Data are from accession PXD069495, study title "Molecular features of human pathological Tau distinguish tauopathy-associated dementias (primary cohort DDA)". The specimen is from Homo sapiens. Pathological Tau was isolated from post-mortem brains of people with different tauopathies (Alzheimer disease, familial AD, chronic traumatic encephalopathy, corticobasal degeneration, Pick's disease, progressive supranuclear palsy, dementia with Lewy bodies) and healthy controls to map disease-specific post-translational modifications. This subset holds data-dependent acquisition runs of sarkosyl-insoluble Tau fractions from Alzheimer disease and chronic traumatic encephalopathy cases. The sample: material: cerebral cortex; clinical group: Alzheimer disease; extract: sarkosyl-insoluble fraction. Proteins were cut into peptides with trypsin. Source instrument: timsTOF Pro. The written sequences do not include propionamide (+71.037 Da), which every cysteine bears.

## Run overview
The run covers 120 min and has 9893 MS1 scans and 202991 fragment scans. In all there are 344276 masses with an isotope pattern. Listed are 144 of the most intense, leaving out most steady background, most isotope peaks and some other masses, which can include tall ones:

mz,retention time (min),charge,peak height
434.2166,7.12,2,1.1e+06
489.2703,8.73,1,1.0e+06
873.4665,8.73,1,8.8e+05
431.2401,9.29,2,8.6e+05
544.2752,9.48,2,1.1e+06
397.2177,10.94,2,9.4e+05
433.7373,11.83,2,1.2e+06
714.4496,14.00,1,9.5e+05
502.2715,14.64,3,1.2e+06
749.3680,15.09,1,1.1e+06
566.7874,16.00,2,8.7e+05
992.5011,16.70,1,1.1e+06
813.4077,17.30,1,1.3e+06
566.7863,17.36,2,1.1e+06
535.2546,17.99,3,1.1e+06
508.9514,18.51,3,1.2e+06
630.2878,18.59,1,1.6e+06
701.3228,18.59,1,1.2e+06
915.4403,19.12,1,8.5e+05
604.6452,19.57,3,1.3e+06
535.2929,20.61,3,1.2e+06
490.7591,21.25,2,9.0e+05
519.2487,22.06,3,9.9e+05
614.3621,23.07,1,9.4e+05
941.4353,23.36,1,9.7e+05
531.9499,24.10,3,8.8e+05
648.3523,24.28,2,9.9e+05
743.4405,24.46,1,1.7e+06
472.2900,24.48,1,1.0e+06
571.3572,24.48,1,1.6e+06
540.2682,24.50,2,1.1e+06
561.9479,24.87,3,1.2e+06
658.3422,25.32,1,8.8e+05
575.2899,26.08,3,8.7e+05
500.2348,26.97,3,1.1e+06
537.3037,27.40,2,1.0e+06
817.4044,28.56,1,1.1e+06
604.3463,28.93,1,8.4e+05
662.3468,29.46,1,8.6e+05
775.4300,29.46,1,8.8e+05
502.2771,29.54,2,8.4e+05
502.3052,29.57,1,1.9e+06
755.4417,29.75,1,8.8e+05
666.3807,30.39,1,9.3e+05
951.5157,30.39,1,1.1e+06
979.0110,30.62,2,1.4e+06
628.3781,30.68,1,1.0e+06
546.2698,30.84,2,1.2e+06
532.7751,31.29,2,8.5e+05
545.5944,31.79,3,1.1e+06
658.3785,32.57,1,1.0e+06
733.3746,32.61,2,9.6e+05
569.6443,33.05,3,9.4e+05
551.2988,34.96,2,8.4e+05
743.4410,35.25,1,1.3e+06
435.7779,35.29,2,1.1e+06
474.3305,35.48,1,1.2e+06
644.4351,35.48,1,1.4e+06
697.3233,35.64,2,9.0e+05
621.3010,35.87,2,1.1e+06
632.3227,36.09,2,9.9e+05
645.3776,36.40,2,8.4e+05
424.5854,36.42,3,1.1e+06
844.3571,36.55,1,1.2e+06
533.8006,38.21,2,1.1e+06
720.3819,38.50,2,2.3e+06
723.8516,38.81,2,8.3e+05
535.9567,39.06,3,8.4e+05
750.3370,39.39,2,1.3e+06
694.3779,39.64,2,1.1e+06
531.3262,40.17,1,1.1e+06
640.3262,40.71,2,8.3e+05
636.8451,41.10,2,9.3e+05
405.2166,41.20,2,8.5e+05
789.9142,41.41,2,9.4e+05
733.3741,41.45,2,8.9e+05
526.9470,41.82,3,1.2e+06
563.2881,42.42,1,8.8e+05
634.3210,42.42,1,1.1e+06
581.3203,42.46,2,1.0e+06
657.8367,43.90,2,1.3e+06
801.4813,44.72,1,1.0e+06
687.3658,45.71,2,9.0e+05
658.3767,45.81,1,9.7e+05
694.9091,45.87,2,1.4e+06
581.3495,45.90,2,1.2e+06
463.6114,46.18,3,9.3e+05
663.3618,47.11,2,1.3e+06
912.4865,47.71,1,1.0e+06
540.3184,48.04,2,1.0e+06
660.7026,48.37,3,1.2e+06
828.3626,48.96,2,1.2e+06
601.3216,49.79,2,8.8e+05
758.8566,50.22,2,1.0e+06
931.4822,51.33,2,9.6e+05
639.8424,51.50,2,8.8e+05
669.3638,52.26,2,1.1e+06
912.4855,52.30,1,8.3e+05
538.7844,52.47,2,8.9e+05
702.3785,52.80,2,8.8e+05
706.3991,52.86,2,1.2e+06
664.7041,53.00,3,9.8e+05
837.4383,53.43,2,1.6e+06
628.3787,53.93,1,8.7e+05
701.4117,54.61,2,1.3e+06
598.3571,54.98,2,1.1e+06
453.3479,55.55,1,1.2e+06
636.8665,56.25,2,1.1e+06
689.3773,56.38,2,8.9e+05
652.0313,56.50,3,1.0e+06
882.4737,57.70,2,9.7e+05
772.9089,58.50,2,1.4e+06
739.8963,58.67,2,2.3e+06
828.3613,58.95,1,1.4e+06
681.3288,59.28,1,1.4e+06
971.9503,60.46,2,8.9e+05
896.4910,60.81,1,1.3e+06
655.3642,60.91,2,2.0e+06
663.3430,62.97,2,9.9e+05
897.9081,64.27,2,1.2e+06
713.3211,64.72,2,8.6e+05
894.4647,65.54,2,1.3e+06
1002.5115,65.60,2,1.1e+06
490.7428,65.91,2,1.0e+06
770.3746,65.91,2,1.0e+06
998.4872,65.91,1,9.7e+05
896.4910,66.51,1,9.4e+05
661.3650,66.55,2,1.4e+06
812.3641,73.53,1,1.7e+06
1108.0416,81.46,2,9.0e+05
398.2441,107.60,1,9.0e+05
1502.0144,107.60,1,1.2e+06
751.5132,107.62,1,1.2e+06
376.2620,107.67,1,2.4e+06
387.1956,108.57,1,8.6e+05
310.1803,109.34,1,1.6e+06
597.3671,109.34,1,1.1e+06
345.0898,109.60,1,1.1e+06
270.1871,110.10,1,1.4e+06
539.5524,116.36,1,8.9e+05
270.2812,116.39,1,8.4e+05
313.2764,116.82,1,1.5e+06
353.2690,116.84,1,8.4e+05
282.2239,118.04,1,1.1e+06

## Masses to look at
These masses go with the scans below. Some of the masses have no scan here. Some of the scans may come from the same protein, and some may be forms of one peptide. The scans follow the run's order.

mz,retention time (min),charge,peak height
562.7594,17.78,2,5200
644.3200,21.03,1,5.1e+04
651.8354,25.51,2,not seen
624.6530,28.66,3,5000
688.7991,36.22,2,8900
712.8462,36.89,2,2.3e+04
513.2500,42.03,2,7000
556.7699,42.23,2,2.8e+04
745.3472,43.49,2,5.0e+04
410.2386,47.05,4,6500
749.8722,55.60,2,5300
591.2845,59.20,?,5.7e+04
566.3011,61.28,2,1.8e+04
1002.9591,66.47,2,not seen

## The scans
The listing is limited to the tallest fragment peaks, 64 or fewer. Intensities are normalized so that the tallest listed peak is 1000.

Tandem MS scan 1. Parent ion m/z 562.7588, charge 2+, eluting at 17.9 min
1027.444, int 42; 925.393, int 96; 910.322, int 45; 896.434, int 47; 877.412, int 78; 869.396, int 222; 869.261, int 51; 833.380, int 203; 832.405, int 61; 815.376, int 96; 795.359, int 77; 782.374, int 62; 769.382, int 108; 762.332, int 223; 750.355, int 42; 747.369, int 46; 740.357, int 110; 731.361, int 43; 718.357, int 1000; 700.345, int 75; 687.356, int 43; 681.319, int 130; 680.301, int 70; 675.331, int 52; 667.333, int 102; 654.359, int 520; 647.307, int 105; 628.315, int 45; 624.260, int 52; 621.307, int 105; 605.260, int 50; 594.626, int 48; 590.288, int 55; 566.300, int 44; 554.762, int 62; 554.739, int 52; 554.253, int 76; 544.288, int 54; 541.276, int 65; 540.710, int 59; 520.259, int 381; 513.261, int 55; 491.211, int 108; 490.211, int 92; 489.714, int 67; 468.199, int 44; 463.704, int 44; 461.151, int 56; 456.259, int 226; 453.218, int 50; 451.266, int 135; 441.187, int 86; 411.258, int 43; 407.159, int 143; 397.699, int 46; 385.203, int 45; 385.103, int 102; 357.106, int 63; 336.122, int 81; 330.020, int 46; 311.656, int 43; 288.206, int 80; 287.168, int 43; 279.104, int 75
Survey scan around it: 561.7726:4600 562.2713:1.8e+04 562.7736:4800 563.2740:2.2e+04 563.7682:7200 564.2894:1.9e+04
Annotated peaks: 520.26 -> y4+, 621.31 -> y5+ +T, 718.36 -> y6+ +P, 833.38 -> y7+ +D, 407.16 -> b4+, 605.26 -> b6+ +PT, 456.26 -> y4-CH4SO+, 654.36 -> y6-CH4SO+, 700.35 -> y6-H2O+, 815.38 -> y7-H2O+, 490.21 -> y8-NH3++, 336.12 -> internal GYD
Ranked matches:
1. AGYDPTPTM[+15.9949]R	moderate, 65%
2. AGYDPTP[+15.9949]TMR	very low, 10%
The doubt is over which residue is modified.

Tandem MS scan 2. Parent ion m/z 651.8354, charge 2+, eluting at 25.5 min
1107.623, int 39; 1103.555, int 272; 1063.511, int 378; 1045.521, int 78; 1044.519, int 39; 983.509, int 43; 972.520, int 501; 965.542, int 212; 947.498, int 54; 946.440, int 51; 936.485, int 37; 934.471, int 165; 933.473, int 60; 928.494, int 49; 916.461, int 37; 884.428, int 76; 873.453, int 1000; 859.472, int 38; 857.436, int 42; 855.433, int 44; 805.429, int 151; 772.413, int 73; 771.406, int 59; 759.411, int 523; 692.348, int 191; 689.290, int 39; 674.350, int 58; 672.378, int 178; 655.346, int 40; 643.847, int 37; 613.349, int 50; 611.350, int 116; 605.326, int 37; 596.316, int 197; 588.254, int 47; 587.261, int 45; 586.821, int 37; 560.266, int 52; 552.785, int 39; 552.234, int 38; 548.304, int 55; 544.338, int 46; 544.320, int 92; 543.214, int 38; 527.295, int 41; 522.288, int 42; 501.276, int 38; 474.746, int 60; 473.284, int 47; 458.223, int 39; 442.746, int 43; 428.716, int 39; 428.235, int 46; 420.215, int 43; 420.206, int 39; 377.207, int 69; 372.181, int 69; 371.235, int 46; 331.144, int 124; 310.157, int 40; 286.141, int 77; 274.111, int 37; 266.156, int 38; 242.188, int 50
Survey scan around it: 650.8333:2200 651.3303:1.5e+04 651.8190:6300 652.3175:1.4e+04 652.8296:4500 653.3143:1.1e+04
Annotated peaks: 473.28 -> y4+, 544.32 -> y5+ +A, 672.38 -> y6+ +Q, 759.41 -> y7+ +S, 873.45 -> y8+ +N, 972.52 -> y9+ +V, 1103.56 -> y10+ +M, 331.14 -> b3+ +AQM, 527.30 -> y5-NH3+, 655.35 -> y6-NH3+, 428.72 -> y8-NH3++
Ranked matches:
1. AQMVNSQAANIR	very high, 99%

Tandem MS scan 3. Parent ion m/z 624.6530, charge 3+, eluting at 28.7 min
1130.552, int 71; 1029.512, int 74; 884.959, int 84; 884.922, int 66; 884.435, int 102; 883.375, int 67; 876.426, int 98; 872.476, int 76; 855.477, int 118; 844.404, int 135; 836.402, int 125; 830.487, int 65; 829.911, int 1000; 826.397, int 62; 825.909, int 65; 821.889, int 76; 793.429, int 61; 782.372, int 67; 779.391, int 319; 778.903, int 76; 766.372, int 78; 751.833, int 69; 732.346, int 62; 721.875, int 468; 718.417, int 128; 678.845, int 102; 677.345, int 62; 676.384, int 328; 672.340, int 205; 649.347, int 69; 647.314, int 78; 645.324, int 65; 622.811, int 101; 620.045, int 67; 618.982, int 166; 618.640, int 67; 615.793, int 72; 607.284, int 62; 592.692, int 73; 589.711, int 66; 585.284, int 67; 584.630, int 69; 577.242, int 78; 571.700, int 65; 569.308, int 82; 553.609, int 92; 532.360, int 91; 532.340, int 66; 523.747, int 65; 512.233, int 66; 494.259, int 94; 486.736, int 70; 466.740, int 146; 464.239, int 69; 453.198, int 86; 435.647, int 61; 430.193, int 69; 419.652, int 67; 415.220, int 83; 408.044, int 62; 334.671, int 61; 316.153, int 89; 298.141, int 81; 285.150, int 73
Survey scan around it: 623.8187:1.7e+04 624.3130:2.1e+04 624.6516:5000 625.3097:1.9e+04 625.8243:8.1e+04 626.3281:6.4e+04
Annotated peaks: 532.34 -> y5+, 718.42 -> y7+ +DA, 855.48 -> y8+ +H, 1029.51 -> y9+ +C, 1130.55 -> y10+ +T, 622.81 -> y11++ +N, 672.34 -> y12++ +V, 721.88 -> y13++ +V, 779.39 -> y14++ +D, 829.91 -> y15++ +T, 553.61 -> y15+++, 430.19 -> b4+, 298.14 -> b3-NH3+, 512.23 -> b5-NH3+, 826.40 -> b8-NH3+, 618.64 -> parent-H2O+++, 618.98 -> parent-NH3+++, 415.22 -> internal VTDV
Ranked matches:
1. NVTDVVNTCHDAGISKK	very high, 99%

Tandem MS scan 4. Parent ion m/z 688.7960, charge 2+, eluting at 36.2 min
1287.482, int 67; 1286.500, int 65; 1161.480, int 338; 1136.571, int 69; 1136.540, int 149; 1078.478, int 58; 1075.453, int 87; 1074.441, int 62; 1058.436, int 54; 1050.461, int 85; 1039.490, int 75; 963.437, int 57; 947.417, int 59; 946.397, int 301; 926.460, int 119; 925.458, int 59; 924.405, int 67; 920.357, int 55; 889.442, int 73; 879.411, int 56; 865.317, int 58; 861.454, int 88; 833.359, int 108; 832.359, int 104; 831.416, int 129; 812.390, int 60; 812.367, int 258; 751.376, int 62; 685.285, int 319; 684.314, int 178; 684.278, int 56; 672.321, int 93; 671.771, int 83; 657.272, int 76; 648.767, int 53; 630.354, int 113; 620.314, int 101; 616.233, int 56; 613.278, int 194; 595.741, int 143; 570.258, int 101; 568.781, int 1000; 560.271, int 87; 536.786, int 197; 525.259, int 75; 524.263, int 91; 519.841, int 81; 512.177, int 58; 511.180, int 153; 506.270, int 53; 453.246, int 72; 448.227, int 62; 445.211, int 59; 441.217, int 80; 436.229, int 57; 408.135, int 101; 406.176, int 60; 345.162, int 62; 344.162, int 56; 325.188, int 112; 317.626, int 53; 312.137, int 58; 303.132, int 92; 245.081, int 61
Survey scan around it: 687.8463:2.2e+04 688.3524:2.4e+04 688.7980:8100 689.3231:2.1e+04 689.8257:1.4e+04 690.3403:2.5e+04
Annotated peaks: 441.22 -> y3+ +YMK, 570.26 -> y4+ +E, 685.29 -> y5+ +D, 832.36 -> y6+ +F, 946.40 -> y7+ +N, 1074.44 -> y8+ +Q, 1161.48 -> y9+ +S, 303.13 -> b3+ +TNS, 833.36 -> y6+ M+1
Ranked matches:
1. TNSQNFDEYMK	very high, 99%

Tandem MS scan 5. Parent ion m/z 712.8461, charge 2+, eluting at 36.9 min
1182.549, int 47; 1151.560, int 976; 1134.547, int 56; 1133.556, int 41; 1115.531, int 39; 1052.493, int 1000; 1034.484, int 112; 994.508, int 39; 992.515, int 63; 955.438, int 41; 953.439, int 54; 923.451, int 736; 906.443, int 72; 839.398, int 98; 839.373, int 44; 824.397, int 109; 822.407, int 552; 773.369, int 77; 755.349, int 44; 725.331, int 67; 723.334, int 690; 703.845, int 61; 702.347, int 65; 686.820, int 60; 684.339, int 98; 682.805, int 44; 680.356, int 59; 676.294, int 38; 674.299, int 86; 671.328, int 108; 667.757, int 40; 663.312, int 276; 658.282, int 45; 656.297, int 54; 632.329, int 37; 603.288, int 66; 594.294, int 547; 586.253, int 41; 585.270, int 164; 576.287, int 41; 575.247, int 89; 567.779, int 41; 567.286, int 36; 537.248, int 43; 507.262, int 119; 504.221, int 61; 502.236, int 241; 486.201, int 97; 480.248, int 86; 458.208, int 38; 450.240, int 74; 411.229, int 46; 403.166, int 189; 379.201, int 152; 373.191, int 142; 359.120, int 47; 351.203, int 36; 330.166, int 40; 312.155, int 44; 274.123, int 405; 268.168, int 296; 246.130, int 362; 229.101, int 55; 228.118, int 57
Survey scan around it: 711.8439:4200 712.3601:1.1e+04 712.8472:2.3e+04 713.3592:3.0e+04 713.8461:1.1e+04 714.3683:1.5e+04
Annotated peaks: 379.20 -> y3+ +MTK, 450.24 -> y4+ +A, 507.26 -> y5+ +G, 594.29 -> y6+ +S, 723.33 -> y7+ +E, 822.41 -> y8+ +V, 923.45 -> y9+ +T, 1052.49 -> y10+ +E, 1151.56 -> y11+ +V, 576.29 -> y11++, 663.31 -> y12++ +C, 274.12 -> b2+ +VC, 373.19 -> b3+ +V, 502.24 -> b4+ +E, 603.29 -> b5+ +T, 702.35 -> b6+ +V, 1034.48 -> y10-H2O+, 1133.56 -> y11-H2O+, 1134.55 -> y11-NH3+, 567.29 -> y11-H2O++, 567.78 -> y11-NH3++, 585.27 -> b5-H2O+, 684.34 -> b6-H2O+, 246.13 -> a2+, 703.85 -> parent-H2O++, 312.16 -> internal VET-H2O, 330.17 -> internal VET, 403.17 -> internal CVE
Ranked matches:
1. VCVETVESGAMTK	very high, 99%

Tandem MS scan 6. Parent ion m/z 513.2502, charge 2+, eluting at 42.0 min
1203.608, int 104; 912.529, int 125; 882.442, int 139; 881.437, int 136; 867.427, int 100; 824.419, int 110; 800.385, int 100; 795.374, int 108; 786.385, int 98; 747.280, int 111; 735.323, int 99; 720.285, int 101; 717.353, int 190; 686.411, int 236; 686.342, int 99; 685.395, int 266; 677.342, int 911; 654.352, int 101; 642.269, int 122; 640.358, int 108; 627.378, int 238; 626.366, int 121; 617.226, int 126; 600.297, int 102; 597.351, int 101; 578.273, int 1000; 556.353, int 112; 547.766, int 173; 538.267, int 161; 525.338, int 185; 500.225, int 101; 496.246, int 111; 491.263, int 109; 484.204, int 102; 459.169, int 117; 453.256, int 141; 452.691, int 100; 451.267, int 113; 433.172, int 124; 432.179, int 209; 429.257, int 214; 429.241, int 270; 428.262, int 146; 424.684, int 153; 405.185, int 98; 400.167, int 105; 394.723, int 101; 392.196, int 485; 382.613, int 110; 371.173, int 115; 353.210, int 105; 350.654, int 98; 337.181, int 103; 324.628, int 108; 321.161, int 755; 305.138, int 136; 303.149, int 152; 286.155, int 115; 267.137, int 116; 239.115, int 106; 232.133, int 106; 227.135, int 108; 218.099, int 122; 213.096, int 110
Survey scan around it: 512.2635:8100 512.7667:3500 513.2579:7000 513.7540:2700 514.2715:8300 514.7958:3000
Annotated peaks: 321.16 -> y2+ +CK, 392.20 -> y3+ +A, 578.27 -> y4+ +W, 677.34 -> y5+ +V, 824.42 -> y6+ +F, 881.44 -> y7+ +G, 303.15 -> y2-H2O+, 882.44 -> y7+ M+1
Ranked matches:
1. SGGFVWACK	very high, 99%

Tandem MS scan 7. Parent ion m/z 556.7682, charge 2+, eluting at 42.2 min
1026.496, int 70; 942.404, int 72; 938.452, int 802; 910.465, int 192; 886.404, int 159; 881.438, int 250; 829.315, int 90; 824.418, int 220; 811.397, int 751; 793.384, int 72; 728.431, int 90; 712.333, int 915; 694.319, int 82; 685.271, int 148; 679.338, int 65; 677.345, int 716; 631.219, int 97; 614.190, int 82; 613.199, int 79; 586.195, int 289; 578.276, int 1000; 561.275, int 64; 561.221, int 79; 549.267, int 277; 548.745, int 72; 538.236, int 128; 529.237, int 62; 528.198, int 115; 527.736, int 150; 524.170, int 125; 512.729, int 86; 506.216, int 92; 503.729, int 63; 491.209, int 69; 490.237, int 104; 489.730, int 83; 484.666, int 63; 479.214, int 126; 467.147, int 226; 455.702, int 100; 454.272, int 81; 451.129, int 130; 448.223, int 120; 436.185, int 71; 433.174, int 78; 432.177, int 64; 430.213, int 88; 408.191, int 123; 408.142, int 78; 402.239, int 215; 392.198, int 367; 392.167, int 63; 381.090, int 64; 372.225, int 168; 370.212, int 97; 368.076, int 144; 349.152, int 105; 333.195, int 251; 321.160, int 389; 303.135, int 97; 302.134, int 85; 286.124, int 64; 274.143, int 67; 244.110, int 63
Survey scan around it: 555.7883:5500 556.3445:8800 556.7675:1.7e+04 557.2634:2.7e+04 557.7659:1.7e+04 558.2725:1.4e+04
Against scan 6, this peptide measures about 87.04 Da heavier. The peaks in common include scan 6's y2+, y3+, y4+, y5+, y6+ and y7+.
Annotated peaks: 321.16 -> y2+ +CK, 392.20 -> y3+ +A, 578.28 -> y4+ +W, 677.35 -> y5+ +V, 824.42 -> y6+ +F, 881.44 -> y7+ +G, 938.45 -> y8+ +G, 436.19 -> b5+, 408.19 -> a5+, 349.15 -> internal SGGF
Ranked matches:
1. SSGGFVWACK	very high, 99%

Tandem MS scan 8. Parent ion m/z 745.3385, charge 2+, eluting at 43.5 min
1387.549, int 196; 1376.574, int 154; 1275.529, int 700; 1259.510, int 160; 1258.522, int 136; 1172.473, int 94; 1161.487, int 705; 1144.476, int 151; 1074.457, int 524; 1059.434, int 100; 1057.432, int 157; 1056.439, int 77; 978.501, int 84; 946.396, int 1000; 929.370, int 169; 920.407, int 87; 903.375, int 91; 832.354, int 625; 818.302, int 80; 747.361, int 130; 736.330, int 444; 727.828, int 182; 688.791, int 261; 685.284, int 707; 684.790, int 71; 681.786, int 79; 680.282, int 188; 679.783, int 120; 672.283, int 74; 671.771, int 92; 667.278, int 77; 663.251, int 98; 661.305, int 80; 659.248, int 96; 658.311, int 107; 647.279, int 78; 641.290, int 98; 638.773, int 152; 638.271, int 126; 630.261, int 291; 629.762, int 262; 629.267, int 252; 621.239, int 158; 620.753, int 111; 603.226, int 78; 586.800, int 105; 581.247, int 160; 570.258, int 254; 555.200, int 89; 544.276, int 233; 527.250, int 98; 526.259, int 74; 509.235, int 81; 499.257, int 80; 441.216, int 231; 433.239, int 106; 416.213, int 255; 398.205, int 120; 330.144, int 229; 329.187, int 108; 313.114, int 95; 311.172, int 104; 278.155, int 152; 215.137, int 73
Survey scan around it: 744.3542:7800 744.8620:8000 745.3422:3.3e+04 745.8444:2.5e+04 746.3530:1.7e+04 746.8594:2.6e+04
Against scan 4, this peptide measures about 113.08 Da heavier. Shared peaks include that scan's y3+, y4+, y5+, y6+, y7+, y8+ and y9+. Moved by the same mass: scan 4's b3+ to 416.21 (b4+ here).
Annotated peaks: 278.16 -> y2+ +MK, 441.22 -> y3+ +Y, 570.26 -> y4+ +E, 685.28 -> y5+ +D, 832.35 -> y6+ +F, 946.40 -> y7+ +N, 1074.46 -> y8+ +Q, 1161.49 -> y9+ +S, 581.25 -> y9++, 1275.53 -> y10+ +N, 638.27 -> y10++, 1376.57 -> y11+ +T, 688.79 -> y11++, 215.14 -> b2+ +LT, 416.21 -> b4+ +NS, 544.28 -> b5+ +Q, 658.31 -> b6+ +N, 920.41 -> b8+ +FD, 667.28 -> y5-H2O+, 929.37 -> y7-NH3+, 1056.44 -> y8-H2O+, 1057.43 -> y8-NH3+, 629.27 -> y10-H2O++, 629.76 -> y10-NH3++, 679.78 -> y11-H2O++, 680.28 -> y11-NH3++, 311.17 -> b3-H2O+, 398.21 -> b4-H2O+, 526.26 -> b5-H2O+, 527.25 -> b5-NH3+, 641.29 -> b6-NH3+, 903.38 -> b8-NH3+, 736.33 -> parent-H2O++, 630.26 -> y10-NH3++ M+1, 638.77 -> y10++ M+1
Ranked matches:
1. LTNSQNFDEYMK	very high, 99%

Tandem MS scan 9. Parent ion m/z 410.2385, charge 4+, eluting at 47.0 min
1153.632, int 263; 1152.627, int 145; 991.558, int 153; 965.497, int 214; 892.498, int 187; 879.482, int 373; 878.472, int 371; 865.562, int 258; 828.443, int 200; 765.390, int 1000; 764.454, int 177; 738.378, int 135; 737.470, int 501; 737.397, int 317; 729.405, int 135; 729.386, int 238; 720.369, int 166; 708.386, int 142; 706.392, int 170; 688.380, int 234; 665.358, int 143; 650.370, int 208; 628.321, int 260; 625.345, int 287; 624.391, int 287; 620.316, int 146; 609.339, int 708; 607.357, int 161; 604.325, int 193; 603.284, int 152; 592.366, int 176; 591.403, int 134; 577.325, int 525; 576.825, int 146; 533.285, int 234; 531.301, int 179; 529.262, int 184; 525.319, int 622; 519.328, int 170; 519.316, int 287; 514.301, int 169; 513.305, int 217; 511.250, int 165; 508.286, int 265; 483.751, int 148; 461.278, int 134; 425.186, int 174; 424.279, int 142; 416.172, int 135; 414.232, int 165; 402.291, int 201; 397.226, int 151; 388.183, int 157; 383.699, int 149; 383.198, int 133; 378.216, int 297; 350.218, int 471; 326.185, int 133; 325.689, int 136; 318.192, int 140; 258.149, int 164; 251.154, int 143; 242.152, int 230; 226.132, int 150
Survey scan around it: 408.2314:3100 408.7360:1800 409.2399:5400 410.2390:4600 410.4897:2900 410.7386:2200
Annotated peaks: 525.32 -> y4+, 624.39 -> y5+ +V, 737.47 -> y6+ +L, 865.56 -> y7+ +K, 519.32 -> y9++ +GD, 1152.63 -> y10+ +D, 576.83 -> y10++, 258.15 -> y2-NH3+, 508.29 -> y4-NH3+, 607.36 -> y5-NH3+, 737.40 -> b14-H2O++, 350.22 -> internal LVH
Ranked matches:
1. SVVSLDGDKLVHIQK	high, 90%

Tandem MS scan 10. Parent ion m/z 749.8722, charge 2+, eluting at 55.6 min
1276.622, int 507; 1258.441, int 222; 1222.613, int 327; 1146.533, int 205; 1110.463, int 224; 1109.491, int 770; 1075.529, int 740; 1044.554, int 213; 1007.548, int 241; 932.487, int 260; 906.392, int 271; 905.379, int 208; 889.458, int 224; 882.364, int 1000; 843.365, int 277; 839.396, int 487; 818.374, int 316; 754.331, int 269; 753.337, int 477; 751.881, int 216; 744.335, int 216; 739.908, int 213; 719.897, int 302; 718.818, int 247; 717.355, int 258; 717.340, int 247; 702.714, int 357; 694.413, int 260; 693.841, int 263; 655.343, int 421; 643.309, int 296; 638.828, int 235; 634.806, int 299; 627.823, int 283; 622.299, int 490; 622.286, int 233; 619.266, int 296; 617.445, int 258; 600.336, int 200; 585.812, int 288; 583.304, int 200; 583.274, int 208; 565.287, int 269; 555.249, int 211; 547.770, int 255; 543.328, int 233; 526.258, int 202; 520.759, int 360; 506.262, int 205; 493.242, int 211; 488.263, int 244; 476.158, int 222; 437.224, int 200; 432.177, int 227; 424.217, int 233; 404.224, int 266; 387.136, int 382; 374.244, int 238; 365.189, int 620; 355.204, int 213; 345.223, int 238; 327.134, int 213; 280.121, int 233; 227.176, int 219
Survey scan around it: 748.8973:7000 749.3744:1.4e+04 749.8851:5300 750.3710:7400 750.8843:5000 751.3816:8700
Annotated peaks: 365.19 -> y3+ +M[+15.9949]AK, 493.24 -> y4+ +Q, 622.29 -> y5+ +E, 753.34 -> y6+ +M, 882.36 -> y7+ +E, 1109.49 -> y9+ +NL, 555.25 -> y9++, 227.18 -> b2+ +LL, 818.37 -> y7-CH4SO+, 600.34 -> b5-NH3+
Ranked matches:
1. LLYNLEMEQM[+15.9949]AK	very high, 99%

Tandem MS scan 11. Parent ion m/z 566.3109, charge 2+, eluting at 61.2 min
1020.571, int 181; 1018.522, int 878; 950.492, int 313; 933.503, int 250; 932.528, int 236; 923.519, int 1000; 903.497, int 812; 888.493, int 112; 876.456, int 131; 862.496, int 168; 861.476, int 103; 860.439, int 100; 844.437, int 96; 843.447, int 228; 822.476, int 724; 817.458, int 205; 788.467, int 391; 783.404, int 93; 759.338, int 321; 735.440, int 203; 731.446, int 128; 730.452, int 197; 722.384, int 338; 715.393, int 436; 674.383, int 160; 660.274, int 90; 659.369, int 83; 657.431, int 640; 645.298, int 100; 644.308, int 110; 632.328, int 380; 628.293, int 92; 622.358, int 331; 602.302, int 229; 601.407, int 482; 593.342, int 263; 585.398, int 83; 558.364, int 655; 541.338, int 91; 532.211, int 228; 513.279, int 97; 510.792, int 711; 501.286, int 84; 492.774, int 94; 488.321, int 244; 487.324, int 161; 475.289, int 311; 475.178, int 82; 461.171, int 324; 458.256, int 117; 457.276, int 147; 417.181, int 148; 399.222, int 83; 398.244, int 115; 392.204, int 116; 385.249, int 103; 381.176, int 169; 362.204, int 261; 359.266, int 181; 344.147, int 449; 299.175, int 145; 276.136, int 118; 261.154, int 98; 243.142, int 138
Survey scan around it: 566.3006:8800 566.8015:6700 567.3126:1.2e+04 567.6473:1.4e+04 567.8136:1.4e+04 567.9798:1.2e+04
Annotated peaks: 359.27 -> y3+ +VLK, 487.32 -> y4+ +Q, 558.36 -> y5+ +A, 657.43 -> y6+ +V, 788.47 -> y7+ +M, 903.50 -> y8+ +D, 1018.52 -> y9+ +D, 344.15 -> b3+ +IDD, 475.18 -> b4+ +M, 645.30 -> b6+ +VA, 541.34 -> y5-NH3+, 299.18 -> internal VAQ, 398.24 -> internal VAQV, 417.18 -> internal DMVA, 461.17 -> internal DDMV
Ranked matches:
1. IDDMVAQVLK	very high, 99%

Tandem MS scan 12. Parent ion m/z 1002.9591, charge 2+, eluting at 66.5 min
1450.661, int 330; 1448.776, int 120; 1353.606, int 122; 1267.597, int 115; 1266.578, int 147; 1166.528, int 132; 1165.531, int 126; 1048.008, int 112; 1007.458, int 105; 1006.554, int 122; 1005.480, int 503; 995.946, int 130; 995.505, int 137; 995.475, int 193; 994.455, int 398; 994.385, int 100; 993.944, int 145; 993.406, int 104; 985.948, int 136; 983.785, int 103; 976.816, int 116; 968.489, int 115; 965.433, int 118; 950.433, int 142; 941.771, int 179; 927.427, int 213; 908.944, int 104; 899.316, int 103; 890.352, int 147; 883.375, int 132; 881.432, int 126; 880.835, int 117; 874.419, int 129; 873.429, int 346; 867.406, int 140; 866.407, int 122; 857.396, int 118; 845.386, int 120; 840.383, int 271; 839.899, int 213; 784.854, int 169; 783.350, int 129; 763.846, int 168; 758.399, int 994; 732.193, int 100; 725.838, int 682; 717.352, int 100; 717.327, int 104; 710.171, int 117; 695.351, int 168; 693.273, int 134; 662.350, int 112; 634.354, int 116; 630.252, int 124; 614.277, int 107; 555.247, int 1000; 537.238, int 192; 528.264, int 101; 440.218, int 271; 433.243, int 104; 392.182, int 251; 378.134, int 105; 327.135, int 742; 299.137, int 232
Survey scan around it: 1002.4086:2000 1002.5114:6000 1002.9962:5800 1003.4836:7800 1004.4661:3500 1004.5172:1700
Annotated peaks: 758.40 -> y6+, 873.43 -> y7+ +D, 1165.53 -> y9+ +YE, 1266.58 -> y10+ +T, 1353.61 -> y11+ +S, 1450.66 -> y12+ +P, 725.84 -> y12++, 783.35 -> y13++ +D, 839.90 -> y14++ +I, 327.14 -> b2+ +YY, 440.22 -> b3+ +I, 555.25 -> b4+ +D, 840.38 -> b7+ +PST, 717.33 -> y12-NH3++, 537.24 -> b4-H2O+, 299.14 -> a2+, 993.94 -> parent-H2O++, 994.46 -> parent-NH3++, 392.18 -> internal YID, 693.27 -> internal PSTYED, 1166.53 -> y9+ M+1
Ranked matches:
1. YYIDPSTYEDPCQAIR	very high, 99%

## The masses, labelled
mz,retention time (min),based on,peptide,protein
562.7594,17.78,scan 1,AGYDPTPTM[+15.9949]R (uncertain),"VPS26A, if the peptide is right"
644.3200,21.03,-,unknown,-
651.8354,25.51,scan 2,AQMVNSQAANIR,ARFGEF2 (or a close relative)
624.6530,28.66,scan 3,NVTDVVNTCHDAGISKK,RTCB
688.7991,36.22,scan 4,TNSQNFDEYMK,FABP7
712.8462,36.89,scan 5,VCVETVESGAMTK,IDH2
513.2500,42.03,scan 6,SGGFVWACK,IDH2
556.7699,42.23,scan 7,SSGGFVWACK,IDH2
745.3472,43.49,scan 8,LTNSQNFDEYMK,FABP7
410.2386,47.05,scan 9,SVVSLDGDKLVHIQK,FABP7
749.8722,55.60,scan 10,LLYNLEMEQM[+15.9949]AK,ARFGEF2 (or a close relative)
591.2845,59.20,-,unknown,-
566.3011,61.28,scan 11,IDDMVAQVLK,IDH2
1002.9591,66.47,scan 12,YYIDPSTYEDPCQAIR,EPHB6

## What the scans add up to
- Scans 2 and 10: 2 peptides of Brefeldin A-inhibited guanine nucleotide-exchange protein 2 (ARFGEF2, Q9Y6D5). These scans cover residues 854-865 and 1208-1219 of its 1785 residues. Each could also come from a close relative.
- Scans 4, 8 and 9: 3 peptides of Fatty acid-binding protein, brain (FABP7, O15540). These scans cover residues 11-22 and 83-97 of its 132 residues.
- Scans 5, 6, 7 and 11: 4 peptides of Isocitrate dehydrogenase [NADP], mitochondrial (IDH2, P48735). These scans cover residues 290-309 and 401-413 of its 452 residues.